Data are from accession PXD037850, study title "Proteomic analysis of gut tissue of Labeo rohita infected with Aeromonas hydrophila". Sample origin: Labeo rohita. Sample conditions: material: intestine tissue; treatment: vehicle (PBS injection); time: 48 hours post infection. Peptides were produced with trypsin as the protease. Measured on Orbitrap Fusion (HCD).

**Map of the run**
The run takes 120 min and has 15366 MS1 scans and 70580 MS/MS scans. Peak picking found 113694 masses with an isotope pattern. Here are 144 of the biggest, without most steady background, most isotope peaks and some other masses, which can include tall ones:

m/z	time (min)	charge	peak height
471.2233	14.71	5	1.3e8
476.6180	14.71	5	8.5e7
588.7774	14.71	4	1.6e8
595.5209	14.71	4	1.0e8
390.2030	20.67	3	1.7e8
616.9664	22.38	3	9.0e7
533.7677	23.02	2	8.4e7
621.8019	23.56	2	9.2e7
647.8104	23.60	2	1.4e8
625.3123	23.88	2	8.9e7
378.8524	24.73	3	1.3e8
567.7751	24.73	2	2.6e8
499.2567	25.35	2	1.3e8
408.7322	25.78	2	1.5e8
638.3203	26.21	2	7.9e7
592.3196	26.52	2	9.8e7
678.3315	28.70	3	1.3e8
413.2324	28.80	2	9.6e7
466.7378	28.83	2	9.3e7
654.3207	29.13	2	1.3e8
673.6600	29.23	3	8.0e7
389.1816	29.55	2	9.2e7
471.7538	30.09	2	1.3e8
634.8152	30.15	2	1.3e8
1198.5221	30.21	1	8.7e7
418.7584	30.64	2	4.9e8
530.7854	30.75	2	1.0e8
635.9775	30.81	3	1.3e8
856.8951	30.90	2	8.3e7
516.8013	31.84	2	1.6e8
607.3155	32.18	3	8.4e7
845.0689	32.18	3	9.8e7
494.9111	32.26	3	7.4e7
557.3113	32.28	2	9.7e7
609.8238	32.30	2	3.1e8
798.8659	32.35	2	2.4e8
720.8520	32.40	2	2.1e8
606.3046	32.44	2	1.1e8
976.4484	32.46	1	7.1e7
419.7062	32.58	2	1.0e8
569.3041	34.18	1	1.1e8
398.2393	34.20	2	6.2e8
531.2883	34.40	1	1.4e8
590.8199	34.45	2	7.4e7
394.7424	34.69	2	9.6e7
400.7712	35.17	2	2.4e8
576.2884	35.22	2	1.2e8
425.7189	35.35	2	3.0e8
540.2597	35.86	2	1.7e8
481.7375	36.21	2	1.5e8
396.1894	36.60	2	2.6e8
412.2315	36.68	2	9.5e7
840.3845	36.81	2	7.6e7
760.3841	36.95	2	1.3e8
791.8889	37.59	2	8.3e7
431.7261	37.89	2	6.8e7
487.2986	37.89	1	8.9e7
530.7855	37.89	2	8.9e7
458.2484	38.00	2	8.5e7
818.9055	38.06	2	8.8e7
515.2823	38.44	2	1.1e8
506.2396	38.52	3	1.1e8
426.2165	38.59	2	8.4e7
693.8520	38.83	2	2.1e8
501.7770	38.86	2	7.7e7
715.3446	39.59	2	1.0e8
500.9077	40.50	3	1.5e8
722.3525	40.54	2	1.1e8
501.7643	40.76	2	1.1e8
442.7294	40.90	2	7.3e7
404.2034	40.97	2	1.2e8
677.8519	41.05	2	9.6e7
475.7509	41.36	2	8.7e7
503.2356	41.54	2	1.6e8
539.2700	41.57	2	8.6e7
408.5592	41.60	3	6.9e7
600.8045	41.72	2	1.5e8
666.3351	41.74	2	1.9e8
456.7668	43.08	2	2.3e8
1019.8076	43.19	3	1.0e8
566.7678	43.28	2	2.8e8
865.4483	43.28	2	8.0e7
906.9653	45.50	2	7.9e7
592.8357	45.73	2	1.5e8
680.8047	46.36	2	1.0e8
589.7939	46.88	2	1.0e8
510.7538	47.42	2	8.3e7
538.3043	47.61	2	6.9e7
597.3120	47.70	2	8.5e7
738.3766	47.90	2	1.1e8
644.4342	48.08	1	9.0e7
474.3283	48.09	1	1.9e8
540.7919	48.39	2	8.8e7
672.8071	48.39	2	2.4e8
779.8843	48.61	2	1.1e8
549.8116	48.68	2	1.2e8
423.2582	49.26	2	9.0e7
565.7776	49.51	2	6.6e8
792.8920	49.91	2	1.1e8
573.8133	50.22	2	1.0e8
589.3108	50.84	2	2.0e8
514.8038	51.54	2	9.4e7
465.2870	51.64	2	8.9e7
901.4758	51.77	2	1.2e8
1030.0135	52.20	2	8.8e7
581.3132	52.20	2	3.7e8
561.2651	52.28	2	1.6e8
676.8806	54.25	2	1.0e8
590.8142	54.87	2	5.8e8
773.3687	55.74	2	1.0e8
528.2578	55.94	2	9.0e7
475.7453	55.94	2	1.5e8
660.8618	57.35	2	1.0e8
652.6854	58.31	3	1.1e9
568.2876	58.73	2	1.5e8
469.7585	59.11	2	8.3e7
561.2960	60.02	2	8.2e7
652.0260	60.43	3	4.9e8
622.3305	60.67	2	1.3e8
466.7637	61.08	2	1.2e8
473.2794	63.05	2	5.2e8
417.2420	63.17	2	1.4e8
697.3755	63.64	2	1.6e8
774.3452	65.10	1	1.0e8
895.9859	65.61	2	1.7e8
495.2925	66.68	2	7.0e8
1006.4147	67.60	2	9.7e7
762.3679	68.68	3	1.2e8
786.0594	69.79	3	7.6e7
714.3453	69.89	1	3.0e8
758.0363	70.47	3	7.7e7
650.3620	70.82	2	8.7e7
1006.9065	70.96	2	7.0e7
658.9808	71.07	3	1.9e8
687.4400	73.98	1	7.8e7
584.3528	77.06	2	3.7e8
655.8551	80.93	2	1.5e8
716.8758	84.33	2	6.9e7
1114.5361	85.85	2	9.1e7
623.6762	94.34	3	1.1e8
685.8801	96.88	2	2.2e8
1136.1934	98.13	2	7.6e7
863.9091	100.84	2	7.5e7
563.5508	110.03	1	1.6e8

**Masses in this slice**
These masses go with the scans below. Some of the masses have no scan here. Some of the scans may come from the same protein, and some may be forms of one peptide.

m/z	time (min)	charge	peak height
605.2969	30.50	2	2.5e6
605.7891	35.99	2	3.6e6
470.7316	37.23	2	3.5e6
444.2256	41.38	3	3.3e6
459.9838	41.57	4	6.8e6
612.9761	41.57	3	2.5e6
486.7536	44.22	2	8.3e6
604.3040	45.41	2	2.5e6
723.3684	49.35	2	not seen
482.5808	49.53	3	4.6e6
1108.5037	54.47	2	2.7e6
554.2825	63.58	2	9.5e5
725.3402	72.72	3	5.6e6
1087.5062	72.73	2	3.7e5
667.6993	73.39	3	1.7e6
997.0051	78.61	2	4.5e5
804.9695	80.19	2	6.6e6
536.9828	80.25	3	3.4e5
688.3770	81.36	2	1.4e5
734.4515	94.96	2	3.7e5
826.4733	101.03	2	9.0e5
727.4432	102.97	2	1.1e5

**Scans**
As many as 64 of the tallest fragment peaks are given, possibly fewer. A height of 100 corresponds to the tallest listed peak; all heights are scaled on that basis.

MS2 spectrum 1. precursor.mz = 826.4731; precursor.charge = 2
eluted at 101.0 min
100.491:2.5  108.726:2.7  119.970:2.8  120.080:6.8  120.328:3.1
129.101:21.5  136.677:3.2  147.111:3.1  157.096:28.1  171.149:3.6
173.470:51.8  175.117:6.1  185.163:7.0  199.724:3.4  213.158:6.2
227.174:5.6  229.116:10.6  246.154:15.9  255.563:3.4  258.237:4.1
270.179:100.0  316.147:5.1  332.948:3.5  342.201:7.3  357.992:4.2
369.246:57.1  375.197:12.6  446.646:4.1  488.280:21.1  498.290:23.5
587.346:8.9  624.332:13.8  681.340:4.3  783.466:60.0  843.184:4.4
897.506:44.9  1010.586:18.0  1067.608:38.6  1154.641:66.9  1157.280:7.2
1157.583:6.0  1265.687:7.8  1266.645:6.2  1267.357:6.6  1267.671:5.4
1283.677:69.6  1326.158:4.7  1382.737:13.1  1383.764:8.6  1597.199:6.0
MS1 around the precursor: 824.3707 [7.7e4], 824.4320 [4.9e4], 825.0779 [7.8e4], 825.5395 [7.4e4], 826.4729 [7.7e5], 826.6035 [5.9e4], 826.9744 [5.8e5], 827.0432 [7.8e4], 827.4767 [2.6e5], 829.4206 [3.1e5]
First choice: [Carbamyl]-LLVESGLNPVVLEAR
Certainty: fairly confident
Competing matches: -
Matched peaks: a(1) (129.10); b(1) (157.10); y(1) (175.12); int(LV-CO) (185.16); int(LV) (213.16); int(VE) (229.12); y(2) (246.15); b(2) (270.18); int(VES) (316.15); int(LVE) (342.20); b(3) (369.25); y(3) (375.20); y(4) (488.28); b(4) (498.29); y(5) (587.35); b(6)-H2O (624.33); y(7) (783.47); y(8) (897.51); y(9) (1010.59); y(10) (1067.61); y(11) (1154.64); y(12)-NH3 (1266.65); y(12) (1283.68); y(13) (1382.74)

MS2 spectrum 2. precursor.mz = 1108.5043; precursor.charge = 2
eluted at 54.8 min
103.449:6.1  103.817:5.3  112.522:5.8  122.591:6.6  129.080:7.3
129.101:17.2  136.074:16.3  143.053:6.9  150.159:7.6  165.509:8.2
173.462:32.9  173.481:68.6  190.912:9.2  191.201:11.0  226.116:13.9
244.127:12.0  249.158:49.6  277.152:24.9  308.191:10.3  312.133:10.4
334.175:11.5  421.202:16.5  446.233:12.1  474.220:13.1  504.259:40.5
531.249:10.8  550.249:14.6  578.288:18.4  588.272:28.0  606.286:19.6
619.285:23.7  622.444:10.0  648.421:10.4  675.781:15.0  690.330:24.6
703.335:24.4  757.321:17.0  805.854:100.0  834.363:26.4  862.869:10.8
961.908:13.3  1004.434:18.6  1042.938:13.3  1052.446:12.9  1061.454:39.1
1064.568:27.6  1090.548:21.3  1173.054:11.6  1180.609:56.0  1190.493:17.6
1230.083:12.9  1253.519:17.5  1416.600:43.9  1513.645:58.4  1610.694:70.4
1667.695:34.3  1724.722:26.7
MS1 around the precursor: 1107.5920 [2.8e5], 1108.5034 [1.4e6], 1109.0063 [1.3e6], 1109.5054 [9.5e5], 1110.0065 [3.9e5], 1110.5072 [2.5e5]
First choice: LYGSAGGPPPEEGGEQADKDEL
Certainty: confident
Competing matches: -
Matched peaks: immonium Y (136.07); int(DK) (244.13); a(2) (249.16); b(2) (277.15); b(3) (334.18); b(4) (421.20); b(5)-H2O (474.22); y(4) (504.26); b(6)-H2O (531.25); a(7) (578.29); b(7)-H2O (588.27); b(7) (606.29); y(5) (619.29); y(6) (690.33); b(8) (703.34); y(14)++ (757.32); y(15)++ (805.85); y(16)++ (834.36); y(17)++ (862.87); y(20)-NH3++ (961.91); y(9) (1004.43); b(21)++ (1042.94); y(10) (1061.45); y(11) (1190.49); y(13) (1416.60); y(14) (1513.65); y(15) (1610.69); y(16) (1667.70); y(17) (1724.72)

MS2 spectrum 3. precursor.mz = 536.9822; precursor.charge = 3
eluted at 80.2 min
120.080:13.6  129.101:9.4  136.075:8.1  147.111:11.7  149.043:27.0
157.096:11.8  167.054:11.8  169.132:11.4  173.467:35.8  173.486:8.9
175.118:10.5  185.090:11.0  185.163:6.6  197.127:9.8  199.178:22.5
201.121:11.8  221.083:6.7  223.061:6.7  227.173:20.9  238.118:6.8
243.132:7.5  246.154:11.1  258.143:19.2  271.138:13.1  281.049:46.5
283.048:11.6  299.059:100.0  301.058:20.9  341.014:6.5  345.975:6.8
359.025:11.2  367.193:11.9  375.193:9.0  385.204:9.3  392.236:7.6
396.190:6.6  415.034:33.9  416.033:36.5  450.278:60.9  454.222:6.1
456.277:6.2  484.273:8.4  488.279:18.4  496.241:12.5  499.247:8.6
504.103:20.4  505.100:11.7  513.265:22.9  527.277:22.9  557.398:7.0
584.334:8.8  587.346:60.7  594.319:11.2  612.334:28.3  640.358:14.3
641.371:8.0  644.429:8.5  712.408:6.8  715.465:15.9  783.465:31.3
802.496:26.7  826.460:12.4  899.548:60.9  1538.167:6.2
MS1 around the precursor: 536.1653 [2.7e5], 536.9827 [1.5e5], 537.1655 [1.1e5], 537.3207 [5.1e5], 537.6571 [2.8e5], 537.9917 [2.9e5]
Compared with scan 1, this peptide measures about 43.01 Da lighter. The peaks in common include scan 1's y(1), y(2), y(3), y(4), y(5) and y(7). Shifted by that mass: that scan's b(2) to 227.17.
First choice: LLVESGLNPVVLEAR
Certainty: confident
Competing matches: -
Matched peaks: y(1) (175.12); a(2) (199.18); b(2) (227.17); y(2) (246.15); y(3) (375.19); y(7)++ (392.24); y(4) (488.28); y(5) (587.35); y(7) (783.47); b(8) (826.46)
Likely also present: QAAIEVVPSASALIIK (3+, m/z 537.32): y(1) (147.11); b(3) (271.14); b(5) (513.27); y(5) (557.40); b(6) (612.33); y(6) (644.43); y(7) (715.47); y(8) (802.50); y(9) (899.55)

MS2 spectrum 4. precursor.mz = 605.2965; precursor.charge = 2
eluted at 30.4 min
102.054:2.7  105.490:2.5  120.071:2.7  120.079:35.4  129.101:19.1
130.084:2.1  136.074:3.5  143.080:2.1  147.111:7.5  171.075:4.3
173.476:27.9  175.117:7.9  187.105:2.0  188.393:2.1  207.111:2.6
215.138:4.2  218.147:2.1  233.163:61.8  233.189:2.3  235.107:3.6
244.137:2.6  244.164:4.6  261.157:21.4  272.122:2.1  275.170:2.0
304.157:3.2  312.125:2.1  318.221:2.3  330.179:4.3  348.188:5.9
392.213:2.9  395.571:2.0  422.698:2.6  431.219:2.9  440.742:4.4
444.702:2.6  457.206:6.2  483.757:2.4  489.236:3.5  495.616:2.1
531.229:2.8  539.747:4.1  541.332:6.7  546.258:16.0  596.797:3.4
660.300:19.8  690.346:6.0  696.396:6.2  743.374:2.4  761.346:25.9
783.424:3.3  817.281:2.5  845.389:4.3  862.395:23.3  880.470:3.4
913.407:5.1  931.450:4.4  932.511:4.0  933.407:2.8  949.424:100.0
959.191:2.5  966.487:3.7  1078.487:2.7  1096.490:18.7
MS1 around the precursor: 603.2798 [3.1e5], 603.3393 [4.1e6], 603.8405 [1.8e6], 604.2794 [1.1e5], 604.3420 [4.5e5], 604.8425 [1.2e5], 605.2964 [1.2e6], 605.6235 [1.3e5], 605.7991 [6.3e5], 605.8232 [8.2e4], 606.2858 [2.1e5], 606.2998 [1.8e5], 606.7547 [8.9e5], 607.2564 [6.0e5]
First choice: IFSTTNGGQER
Certainty: confident
Competing matches: -
Matched peaks: immonium E (102.05); immonium F (120.08); y(1) (175.12); int(FS-CO) (207.11); a(2) (233.16); int(FS) (235.11); b(2) (261.16); y(2) (304.16); b(3)-H2O (330.18); b(3) (348.19); y(8)-H2O++ (422.70); y(4) (489.24); y(10)-H2O++ (539.75); y(5) (546.26); y(6) (660.30); y(7) (761.35); y(8) (862.40); y(9) (949.42); y(10)-H2O (1078.49); y(10) (1096.49)

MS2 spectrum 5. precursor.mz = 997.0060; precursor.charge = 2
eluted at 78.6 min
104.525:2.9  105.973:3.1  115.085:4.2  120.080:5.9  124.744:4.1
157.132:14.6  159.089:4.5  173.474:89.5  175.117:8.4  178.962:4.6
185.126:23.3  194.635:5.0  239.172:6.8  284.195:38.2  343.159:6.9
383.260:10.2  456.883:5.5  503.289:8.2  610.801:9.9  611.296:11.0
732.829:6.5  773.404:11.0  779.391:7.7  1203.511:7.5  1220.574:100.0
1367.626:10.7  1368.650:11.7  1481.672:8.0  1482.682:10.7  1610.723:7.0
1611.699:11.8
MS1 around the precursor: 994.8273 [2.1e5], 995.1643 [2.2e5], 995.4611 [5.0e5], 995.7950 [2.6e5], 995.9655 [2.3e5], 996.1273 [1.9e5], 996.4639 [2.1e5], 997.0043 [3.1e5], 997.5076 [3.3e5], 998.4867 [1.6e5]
First choice: AIVVENFPQSEEFSQLR
Certainty: fairly confident
Competing matches: -
Matched peaks: immonium F (120.08); a(2) (157.13); y(1) (175.12); b(2) (185.13); b(3) (284.20); int(VEN) (343.16); b(4) (383.26); y(4) (503.29); y(10)++ (610.80); y(12)-NH3++ (732.83); b(7) (773.40); y(6) (779.39); y(10) (1220.57); y(11) (1367.63); y(12) (1481.67); y(12) 13C (1482.68); y(13) (1610.72)

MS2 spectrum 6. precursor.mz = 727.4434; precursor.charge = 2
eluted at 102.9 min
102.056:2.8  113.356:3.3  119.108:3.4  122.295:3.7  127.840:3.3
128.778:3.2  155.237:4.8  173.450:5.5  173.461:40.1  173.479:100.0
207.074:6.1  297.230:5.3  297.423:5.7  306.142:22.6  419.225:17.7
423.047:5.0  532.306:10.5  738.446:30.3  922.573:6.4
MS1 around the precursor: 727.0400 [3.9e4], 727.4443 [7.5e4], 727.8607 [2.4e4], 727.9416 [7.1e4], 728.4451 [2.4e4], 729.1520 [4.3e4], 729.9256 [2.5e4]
First choice: [Carbamyl]-YVILAIPPGLNLK
Certainty: tentative
Competing matches: -
Matched peaks: b(1) (207.07); b(2) (306.14); b(3) (419.23); b(4) (532.31); y(7) (738.45); y(9) (922.57)

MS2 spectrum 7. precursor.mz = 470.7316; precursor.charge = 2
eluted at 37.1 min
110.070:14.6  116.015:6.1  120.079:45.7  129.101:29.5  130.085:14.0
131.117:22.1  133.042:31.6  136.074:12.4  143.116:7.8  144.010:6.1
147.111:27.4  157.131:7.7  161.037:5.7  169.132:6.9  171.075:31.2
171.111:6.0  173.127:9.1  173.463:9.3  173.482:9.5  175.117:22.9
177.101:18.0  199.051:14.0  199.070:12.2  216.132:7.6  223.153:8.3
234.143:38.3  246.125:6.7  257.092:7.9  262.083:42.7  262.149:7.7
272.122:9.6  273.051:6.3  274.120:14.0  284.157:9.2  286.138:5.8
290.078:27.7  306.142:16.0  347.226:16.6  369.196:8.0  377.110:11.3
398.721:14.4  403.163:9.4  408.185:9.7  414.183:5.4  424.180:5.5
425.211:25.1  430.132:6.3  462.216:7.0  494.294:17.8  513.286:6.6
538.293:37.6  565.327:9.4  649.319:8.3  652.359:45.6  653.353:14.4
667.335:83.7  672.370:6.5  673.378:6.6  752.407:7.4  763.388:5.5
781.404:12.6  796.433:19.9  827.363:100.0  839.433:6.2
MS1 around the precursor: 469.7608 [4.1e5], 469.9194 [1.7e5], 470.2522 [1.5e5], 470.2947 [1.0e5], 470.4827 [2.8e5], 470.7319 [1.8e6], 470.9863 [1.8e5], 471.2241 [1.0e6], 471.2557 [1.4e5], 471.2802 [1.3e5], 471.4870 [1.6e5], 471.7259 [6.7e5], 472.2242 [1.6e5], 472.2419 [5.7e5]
First choice: IC[Carbamidomethyl]EIYSR
Certainty: confident
Competing matches: -
Matched peaks: immonium C(cam) (133.04); immonium Y (136.07); y(1) (175.12); a(2) (246.13); y(2) (262.15); b(2) (274.12); b(3) (403.16); y(3)-NH3 (408.19); y(6)++ (414.18); y(3) (425.21); p-NH3++ (462.22); y(4) (538.29); y(5)-H2O (649.32); y(5) (667.34); y(6) (827.36)
Likely also present: C[Carbamidomethyl]ESAFLSK (2+, m/z 471.22): y(1) (147.11); y(2) (234.14); b(2) (290.08); y(3) (347.23); b(3) (377.11); y(4) (494.29); y(5) (565.33); y(6) (652.36); y(7) (781.40)

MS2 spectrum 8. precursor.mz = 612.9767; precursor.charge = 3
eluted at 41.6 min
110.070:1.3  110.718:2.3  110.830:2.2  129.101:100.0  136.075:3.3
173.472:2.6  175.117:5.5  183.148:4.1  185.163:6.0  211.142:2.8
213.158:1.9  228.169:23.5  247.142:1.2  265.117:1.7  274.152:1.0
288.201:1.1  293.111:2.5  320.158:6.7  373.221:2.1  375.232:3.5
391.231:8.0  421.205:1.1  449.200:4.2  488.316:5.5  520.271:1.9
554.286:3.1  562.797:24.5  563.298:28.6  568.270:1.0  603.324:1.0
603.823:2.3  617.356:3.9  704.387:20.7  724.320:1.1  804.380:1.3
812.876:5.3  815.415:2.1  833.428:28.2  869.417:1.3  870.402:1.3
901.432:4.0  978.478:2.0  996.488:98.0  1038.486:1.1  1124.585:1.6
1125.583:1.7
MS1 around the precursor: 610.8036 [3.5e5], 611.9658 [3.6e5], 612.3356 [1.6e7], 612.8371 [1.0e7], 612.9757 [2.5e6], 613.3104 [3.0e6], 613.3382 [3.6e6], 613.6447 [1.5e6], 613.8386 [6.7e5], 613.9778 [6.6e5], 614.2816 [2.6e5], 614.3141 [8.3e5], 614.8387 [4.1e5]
First choice: VLGSEEALHPVHYEEK
Certainty: fairly confident
Competing matches: -
Matched peaks: immonium H (110.07); y(1)-H2O (129.10); immonium Y (136.08); a(2) (185.16); b(2) (213.16); y(6) (804.38); y(14)++ (812.88); y(15)++ (869.42); y(7) (901.43); y(8) (1038.49)
Likely also present: VKYESELSIR (2+, m/z 612.34): y(1) (175.12); b(2) (228.17); y(2) (288.20); y(3) (375.23); b(3) (391.23); y(4) (488.32); b(4) (520.27); y(5) (617.36); y(6) (704.39); y(7) (833.43); y(8) (996.49); y(9) (1124.59)

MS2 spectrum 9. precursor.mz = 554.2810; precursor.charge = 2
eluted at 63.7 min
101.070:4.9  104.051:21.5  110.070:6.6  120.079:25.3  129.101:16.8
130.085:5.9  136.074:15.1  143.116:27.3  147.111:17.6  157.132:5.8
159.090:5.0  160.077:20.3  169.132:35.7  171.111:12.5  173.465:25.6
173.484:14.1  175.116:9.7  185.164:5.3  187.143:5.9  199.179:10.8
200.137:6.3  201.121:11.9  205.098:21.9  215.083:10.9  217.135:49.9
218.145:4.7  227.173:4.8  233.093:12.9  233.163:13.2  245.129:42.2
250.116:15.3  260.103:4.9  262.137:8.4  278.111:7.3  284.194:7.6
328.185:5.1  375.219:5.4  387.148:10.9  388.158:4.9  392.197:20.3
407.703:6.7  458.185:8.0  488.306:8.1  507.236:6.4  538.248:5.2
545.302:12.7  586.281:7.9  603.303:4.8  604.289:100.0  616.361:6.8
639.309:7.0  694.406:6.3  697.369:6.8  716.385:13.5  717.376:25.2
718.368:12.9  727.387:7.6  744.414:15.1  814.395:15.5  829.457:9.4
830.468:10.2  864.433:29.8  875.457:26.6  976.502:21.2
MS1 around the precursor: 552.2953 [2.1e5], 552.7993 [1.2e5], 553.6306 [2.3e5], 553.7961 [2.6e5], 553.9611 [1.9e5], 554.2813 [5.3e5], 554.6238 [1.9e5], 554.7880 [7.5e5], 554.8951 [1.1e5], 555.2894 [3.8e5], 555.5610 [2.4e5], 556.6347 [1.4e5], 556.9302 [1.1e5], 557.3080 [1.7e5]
First choice: MTMQQLLDK
Certainty: confident
Competing matches: -
Matched peaks: immonium Q (101.07); immonium M (104.05); y(1)-H2O (129.10); y(1)-NH3 (130.09); y(1) (147.11); a(2) (205.10); b(2)-H2O (215.08); b(2) (233.09); y(2) (262.14); y(3) (375.22); int(MQQ) (388.16); y(4) (488.31); y(5) (616.36); y(6)-NH3 (727.39); y(6) (744.41); y(7) (875.46); y(8) (976.50)
Likely also present: LMFIPSSDAK (2+, m/z 554.79): y(2) (218.15); b(2) (245.13); b(3) (392.20); y(5) (507.24); y(6) (604.29); y(8) (864.43)

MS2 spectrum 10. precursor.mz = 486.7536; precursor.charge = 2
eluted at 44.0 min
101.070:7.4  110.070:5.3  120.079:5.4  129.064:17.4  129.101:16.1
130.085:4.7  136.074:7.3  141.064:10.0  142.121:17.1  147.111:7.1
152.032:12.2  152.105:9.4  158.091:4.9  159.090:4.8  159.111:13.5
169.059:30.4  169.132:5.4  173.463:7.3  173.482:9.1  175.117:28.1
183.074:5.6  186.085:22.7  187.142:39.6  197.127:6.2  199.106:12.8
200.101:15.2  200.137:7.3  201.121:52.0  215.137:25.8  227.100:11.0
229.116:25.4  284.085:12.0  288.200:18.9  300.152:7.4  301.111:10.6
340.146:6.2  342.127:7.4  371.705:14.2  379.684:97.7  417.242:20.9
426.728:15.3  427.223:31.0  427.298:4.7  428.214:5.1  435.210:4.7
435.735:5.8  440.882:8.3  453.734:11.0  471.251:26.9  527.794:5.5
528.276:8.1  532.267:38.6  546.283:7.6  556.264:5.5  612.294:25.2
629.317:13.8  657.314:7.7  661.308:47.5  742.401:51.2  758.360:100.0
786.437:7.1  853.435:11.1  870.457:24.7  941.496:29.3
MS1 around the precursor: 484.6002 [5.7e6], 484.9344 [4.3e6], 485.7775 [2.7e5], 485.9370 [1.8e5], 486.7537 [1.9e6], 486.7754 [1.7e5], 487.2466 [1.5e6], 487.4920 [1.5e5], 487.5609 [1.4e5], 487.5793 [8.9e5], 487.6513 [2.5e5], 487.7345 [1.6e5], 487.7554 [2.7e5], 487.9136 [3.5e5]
First choice: LTPEDIER
Certainty: confident
Competing matches: -
Matched peaks: y(1)-NH3 (158.09); y(1) (175.12); a(2) (187.14); b(2)-H2O (197.13); b(2) (215.14); int(PED) (342.13); y(6)++ (379.68); y(3) (417.24); y(4) (532.27); y(5) (661.31); y(6) (758.36)

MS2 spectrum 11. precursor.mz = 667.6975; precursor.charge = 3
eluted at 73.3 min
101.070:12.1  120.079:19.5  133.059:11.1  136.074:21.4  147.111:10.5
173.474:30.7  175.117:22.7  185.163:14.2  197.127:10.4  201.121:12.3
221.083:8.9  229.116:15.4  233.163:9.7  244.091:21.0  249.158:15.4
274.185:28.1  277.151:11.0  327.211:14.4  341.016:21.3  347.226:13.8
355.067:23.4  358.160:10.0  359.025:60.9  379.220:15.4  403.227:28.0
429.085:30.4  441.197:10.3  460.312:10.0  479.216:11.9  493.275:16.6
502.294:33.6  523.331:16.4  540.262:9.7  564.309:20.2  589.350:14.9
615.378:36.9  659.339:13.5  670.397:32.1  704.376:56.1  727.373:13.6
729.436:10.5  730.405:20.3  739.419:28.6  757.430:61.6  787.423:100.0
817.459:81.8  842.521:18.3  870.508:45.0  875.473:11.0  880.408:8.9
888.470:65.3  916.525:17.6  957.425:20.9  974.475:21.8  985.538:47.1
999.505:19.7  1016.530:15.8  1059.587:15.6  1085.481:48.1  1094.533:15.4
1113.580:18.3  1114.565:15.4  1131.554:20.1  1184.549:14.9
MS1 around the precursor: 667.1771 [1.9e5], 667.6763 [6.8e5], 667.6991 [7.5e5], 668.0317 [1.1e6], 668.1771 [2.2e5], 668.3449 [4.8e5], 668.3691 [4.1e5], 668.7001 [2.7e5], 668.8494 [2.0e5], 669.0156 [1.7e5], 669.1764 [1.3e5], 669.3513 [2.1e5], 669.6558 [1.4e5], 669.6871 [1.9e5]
First choice: LGRPVFSIDQTGDLVEVR
Certainty: confident
Competing matches: -
Matched peaks: immonium Q (101.07); immonium F (120.08); y(1) (175.12); int(PV) (197.13); int(SI) (201.12); int(ID) (229.12); int(DQ) (244.09); y(2) (274.19); b(3) (327.21); b(7)++ (379.22); y(3) (403.23); b(9)++ (493.28); y(4) (502.29); b(5) (523.33); y(5) (615.38); int(PVFSID) (659.34); b(6) (670.40); a(7) (729.44); y(6) (730.41); b(7)-H2O (739.42); b(7) (757.43); y(7) (787.42); a(8) (842.52); b(8) (870.51); y(8) (888.47); b(9) (985.54); y(9)-NH3 (999.51); y(9) (1016.53); y(10) (1131.55)
Likely also present: LVDHVYDDQVIDELTVK (3+, m/z 667.68): y(1) (147.11); y(3) (347.23); y(4) (460.31); b(5) (564.31); y(5) (589.35); y(6) (704.38); b(6) (727.37); y(7) (817.46); y(8) (916.53); b(8) (957.43); b(9) (1085.48); b(10) (1184.55)

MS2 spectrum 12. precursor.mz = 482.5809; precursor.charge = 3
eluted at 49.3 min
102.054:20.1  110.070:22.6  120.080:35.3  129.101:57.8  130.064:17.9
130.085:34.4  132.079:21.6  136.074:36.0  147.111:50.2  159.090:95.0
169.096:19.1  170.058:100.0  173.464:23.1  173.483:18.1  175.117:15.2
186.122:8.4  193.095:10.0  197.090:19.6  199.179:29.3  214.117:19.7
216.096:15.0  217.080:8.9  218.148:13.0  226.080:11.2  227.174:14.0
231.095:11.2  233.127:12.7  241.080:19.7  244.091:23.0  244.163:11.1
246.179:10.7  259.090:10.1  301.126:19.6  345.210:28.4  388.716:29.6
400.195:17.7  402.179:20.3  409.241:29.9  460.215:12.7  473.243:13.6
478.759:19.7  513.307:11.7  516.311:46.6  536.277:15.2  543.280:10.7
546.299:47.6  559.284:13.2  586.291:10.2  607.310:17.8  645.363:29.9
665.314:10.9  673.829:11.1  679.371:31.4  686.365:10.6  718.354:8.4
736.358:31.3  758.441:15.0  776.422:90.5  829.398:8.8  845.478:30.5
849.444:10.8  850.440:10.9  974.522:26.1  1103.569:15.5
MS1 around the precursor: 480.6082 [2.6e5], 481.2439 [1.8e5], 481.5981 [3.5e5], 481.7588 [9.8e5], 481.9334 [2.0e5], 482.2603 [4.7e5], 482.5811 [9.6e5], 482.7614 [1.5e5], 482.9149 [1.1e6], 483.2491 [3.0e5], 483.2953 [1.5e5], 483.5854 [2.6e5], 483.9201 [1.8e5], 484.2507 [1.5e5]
First choice: VNEEESLVHYVK
Certainty: confident
Competing matches: -
Matched peaks: immonium E (102.05); immonium H (110.07); y(1)-H2O (129.10); y(1)-NH3 (130.09); immonium Y (136.07); y(1) (147.11); a(2) (186.12); b(2)-NH3 (197.09); b(2) (214.12); y(2) (246.18); int(VHY) (400.20); y(3) (409.24); y(8)-H2O++ (478.76); y(9)-H2O++ (543.28); y(4) (546.30); y(5) (645.36); y(11)-NH3++ (665.31); y(11)++ (673.83); y(6) (758.44); y(7) (845.48); y(8) (974.52); y(9) (1103.57)

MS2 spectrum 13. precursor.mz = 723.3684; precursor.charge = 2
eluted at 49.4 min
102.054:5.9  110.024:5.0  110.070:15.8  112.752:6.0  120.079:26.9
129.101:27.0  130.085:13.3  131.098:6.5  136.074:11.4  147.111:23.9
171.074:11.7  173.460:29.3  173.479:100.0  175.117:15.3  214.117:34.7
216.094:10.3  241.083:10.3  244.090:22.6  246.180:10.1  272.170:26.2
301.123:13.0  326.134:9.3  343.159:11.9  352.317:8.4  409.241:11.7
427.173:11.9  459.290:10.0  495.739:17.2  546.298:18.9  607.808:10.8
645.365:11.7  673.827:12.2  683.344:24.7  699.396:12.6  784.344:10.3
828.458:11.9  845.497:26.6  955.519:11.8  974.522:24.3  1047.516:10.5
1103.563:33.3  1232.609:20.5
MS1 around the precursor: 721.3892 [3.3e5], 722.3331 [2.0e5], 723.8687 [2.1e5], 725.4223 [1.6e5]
The same neutral mass as scan 12, in a different charge state and at about the same time. The peaks in common include that scan's y(1), y(2), y(3), y(4), y(5), y(8), y(9) and y(11)++.
First choice: VNEEESLVHYVK
Certainty: confident
Competing matches: -
Matched peaks: immonium E (102.05); immonium H (110.07); y(1)-H2O (129.10); y(1)-NH3 (130.09); immonium Y (136.07); y(1) (147.11); b(2) (214.12); int(NE-CO) (216.09); int(NE) (244.09); y(2) (246.18); b(3)-NH3 (326.13); b(3) (343.16); y(3) (409.24); y(4) (546.30); y(5) (645.37); y(11)++ (673.83); y(7)-NH3 (828.46); y(8) (974.52); y(9) (1103.56); y(10) (1232.61)

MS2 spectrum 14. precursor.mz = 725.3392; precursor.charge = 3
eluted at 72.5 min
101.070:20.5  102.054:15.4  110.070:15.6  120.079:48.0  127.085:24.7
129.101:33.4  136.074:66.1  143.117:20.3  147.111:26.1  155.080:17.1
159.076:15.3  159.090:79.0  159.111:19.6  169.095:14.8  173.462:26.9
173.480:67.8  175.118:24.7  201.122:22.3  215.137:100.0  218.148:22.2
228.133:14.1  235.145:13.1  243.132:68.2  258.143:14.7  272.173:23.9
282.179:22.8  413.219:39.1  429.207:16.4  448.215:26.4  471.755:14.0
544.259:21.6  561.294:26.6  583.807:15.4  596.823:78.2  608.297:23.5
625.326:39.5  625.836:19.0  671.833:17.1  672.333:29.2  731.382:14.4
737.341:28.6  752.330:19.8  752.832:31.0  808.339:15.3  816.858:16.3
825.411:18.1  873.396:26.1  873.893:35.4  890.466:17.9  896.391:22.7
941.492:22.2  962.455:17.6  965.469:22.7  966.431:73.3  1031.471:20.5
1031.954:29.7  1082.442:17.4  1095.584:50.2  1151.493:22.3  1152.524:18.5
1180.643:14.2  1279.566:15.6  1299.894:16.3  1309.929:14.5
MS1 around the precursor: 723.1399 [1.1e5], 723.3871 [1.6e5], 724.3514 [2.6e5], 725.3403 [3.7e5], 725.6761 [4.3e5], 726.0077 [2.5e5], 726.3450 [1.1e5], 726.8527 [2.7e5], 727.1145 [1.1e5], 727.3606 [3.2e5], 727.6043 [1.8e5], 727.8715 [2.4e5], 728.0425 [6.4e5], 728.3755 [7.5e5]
First choice: IEWLESHQDADLEDFQAK
Certainty: confident
Competing matches: -
Matched peaks: immonium Q (101.07); immonium E (102.05); immonium H (110.07); immonium F (120.08); y(1)-H2O (129.10); y(1) (147.11); immonium W (159.09); y(2)-NH3 (201.12); a(2) (215.14); y(2) (218.15); b(2) (243.13); b(3) (429.21); b(7)++ (448.22); y(5) (608.30); y(6) (737.34); y(13)++ (752.33); y(13)++ 13C (752.83); y(14)-NH3++ (808.34); y(14)++ (816.86); y(15)++ (873.40); y(15)++ 13C (873.89); y(16)++ (966.43); y(11) (1279.57)

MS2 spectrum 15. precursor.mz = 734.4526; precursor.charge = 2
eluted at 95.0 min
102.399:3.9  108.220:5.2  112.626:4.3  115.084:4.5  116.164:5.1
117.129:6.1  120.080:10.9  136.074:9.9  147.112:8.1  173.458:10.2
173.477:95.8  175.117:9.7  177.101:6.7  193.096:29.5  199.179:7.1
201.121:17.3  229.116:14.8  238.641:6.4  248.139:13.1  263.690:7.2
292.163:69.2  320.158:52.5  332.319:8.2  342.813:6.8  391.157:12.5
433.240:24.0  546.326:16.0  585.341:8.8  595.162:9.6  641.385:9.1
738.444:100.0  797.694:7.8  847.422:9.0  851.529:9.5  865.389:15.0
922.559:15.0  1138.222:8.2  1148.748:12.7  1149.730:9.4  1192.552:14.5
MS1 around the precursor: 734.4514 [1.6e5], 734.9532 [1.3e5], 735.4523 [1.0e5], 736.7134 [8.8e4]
First choice: [Carbamidomethyl]-YVILAIPPGLNLK
Certainty: leaning
Competing matches: -
Matched peaks: immonium Y (136.07); y(1) (147.11); a(1) (193.10); a(2) (292.16); b(2) (320.16); b(3) (433.24); b(4) (546.33); y(6) (641.39); y(7) (738.44); y(8) (851.53); y(9) (922.56); y(11) (1148.75)

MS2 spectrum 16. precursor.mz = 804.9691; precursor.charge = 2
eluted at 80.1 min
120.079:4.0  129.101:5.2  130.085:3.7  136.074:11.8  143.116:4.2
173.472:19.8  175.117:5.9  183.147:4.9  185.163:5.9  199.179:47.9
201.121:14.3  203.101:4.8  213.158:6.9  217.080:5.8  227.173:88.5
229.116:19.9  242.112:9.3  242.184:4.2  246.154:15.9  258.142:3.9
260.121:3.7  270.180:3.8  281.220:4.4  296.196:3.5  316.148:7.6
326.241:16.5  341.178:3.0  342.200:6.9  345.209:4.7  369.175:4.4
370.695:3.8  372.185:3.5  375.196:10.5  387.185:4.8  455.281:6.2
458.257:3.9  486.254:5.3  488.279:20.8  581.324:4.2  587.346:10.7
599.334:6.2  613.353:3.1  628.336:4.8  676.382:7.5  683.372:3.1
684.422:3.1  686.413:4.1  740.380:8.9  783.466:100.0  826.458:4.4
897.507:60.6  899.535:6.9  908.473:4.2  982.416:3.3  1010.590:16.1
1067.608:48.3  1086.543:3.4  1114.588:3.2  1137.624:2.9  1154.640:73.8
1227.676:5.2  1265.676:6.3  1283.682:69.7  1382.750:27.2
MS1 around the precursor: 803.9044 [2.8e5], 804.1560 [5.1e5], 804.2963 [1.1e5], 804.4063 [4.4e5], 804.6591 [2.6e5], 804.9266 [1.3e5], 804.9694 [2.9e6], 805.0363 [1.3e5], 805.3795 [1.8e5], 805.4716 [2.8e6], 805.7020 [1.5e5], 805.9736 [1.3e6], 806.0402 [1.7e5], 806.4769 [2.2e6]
Same neutral mass as scan 3, at another charge and at about the same time. The peaks in common include that scan's b(2), b(8), y(1), y(2), y(3), y(4), y(5) and y(7).
First choice: LLVESGLNPVVLEAR
Certainty: confident
Competing matches: -
Matched peaks: y(1) (175.12); int(LV-CO) (185.16); a(2) (199.18); int(VE-CO) (201.12); int(LV) (213.16); int(ES) (217.08); b(2) (227.17); int(VE) (229.12); y(2) (246.15); int(SGL) (258.14); int(PVV) (296.20); int(VES) (316.15); b(3) (326.24); int(LVE) (342.20); int(SGLN) (372.19); y(3) (375.20); int(ESGL) (387.19); b(4) (455.28); y(4) (488.28); b(6)-H2O (581.32); y(5) (587.35); b(6) (599.33); y(13)-NH3++ (683.37); y(6) (686.41); y(7) (783.47); b(8) (826.46); y(8) (897.51); y(9) (1010.59); y(10) (1067.61); y(11)-NH3 (1137.62); y(11) (1154.64); y(12)-H2O (1265.68); y(12) (1283.68); y(13) (1382.75)

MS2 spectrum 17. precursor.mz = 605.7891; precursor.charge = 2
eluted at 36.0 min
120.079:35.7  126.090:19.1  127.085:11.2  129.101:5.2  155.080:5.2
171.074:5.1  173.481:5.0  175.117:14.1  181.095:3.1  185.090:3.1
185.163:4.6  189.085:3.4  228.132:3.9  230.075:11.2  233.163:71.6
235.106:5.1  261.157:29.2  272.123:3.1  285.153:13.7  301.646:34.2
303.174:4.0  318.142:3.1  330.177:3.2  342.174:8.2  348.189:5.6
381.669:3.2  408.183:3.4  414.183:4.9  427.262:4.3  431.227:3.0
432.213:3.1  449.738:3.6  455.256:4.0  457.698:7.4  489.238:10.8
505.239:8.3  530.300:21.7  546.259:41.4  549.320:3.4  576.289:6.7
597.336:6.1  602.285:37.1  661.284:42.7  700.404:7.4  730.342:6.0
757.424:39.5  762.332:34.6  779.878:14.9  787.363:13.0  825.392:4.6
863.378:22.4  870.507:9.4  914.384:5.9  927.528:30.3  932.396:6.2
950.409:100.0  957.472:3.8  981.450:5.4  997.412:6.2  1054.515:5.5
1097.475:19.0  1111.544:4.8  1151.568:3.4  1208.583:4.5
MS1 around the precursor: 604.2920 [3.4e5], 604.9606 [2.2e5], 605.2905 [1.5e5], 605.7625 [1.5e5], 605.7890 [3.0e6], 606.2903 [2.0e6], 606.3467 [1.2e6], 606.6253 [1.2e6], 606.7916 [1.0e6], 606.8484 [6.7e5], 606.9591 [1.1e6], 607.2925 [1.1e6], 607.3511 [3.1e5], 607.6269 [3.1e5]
Compared with scan 4, this peptide measures about 0.99 Da heavier. Recurring here: scan 4's b(2), b(3), y(1), y(4) and y(5). Moved by the same mass: that scan's y(6) to 661.28, y(7) to 762.33, y(8) to 863.38, y(9) to 950.41, y(10) to 1097.48.
First choice: IFSTTN[Deamidated]GGQER
Certainty: confident
Competing matches: -
Matched peaks: immonium F (120.08); int(ST-H2O) (171.07); y(1) (175.12); int(ST) (189.09); int(N[Deamidated]GG) (230.08); a(2) (233.16); int(FS) (235.11); b(2) (261.16); b(3)-H2O (330.18); b(3) (348.19); y(7)++ (381.67); b(4)-H2O (431.23); y(3) (432.21); y(4) (489.24); y(5) (546.26); y(6) (661.28); y(7) (762.33); y(8) (863.38); y(9)-H2O (932.40); y(9) (950.41); y(10) (1097.48)

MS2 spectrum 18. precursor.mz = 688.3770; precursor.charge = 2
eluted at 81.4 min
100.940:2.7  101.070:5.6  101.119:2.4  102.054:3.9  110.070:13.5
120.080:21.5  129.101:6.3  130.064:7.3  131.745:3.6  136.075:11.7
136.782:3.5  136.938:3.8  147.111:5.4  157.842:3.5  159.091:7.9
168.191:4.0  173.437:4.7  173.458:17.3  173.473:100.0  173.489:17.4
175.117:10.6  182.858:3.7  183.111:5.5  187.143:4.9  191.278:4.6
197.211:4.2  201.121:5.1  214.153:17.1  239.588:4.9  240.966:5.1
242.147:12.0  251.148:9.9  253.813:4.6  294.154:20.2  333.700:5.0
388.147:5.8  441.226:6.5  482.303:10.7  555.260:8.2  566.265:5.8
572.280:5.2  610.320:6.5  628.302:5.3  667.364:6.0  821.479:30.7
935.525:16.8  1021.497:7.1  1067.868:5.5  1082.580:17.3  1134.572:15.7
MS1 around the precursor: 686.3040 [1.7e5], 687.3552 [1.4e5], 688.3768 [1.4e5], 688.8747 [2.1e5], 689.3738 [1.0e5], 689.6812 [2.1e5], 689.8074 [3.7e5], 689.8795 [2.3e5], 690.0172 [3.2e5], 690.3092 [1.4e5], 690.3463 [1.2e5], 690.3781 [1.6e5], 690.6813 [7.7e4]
First choice: [Carbamyl]-IHFNPELPPLR
Certainty: fairly confident
Competing matches: -
Matched peaks: immonium E (102.05); immonium H (110.07); immonium F (120.08); a(1) (129.10); y(1) (175.12); b(2) (294.15); b(3) (441.23); y(4) (482.30); b(4) (555.26); y(10)++ (610.32); y(7) (821.48); y(8) (935.53); y(9) (1082.58)

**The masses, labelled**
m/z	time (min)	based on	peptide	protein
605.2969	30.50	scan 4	IFSTTNGGQER	Amine oxidase (A0A498N7T6)
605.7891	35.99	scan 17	IFSTTN[Deamidated]GGQER	Amine oxidase (A0A498N7T6)
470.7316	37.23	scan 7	IC[Carbamidomethyl]EIYSR	Amine oxidase (A0A498N7T6)
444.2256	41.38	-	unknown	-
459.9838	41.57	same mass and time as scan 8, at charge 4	VLGSEEALHPVHYEEK	Amine oxidase (A0A498N7T6)
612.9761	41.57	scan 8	VLGSEEALHPVHYEEK	Amine oxidase (A0A498N7T6)
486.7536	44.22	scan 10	LTPEDIER	Endoplasmic reticulum chaperone BIP (A0A498NRR8)
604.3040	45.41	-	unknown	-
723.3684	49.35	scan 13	VNEEESLVHYVK	Amine oxidase (A0A498N7T6)
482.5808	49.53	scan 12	VNEEESLVHYVK	Amine oxidase (A0A498N7T6)
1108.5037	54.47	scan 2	LYGSAGGPPPEEGGEQADKDEL	Endoplasmic reticulum chaperone BIP (A0A498NRR8)
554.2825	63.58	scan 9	MTMQQLLDK	Amine oxidase (A0A498N7T6)
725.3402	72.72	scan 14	IEWLESHQDADLEDFQAK	Endoplasmic reticulum chaperone BIP (A0A498NRR8)
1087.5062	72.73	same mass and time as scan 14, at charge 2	IEWLESHQDADLEDFQAK	Endoplasmic reticulum chaperone BIP (A0A498NRR8)
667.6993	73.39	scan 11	LGRPVFSIDQTGDLVEVR	Amine oxidase (A0A498N7T6)
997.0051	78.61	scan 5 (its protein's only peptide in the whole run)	AIVVENFPQSEEFSQLR	Patched domain-containing 3-like protein (A0A498MW40) (rests on one peptide)
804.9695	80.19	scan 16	LLVESGLNPVVLEAR	Amine oxidase (A0A498N7T6)
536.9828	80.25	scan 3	LLVESGLNPVVLEAR	Amine oxidase (A0A498N7T6)
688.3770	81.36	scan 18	[Carbamyl]-IHFNPELPPLR	Amine oxidase (A0A498N7T6)
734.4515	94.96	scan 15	[Carbamidomethyl]-YVILAIPPGLNLK (uncertain)	Amine oxidase (A0A498N7T6), if the peptide is right
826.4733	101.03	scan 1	[Carbamyl]-LLVESGLNPVVLEAR	Amine oxidase (A0A498N7T6)
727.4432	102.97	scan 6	[Carbamyl]-YVILAIPPGLNLK (only a guess)	Amine oxidase (A0A498N7T6), if the peptide is right

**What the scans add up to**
- Scans 1, 3, 4, 7, 8, 9, 11, 12, 13, 16, 17 and 18: 8 peptides of Amine oxidase (ROHU_018650, A0A498N7T6). These scans cover residues 23-37, 83-94, 147-155, 199-209, 232-249, 273-283 and 365-387 of its 501 residues. Scans 6 and 15 may belong here too.
- Scans 2, 10 and 14: 3 peptides of Endoplasmic reticulum chaperone BIP (ROHU_015074, A0A498NRR8). These scans cover residues 531-538, 600-617 and 632-653 of its 653 residues.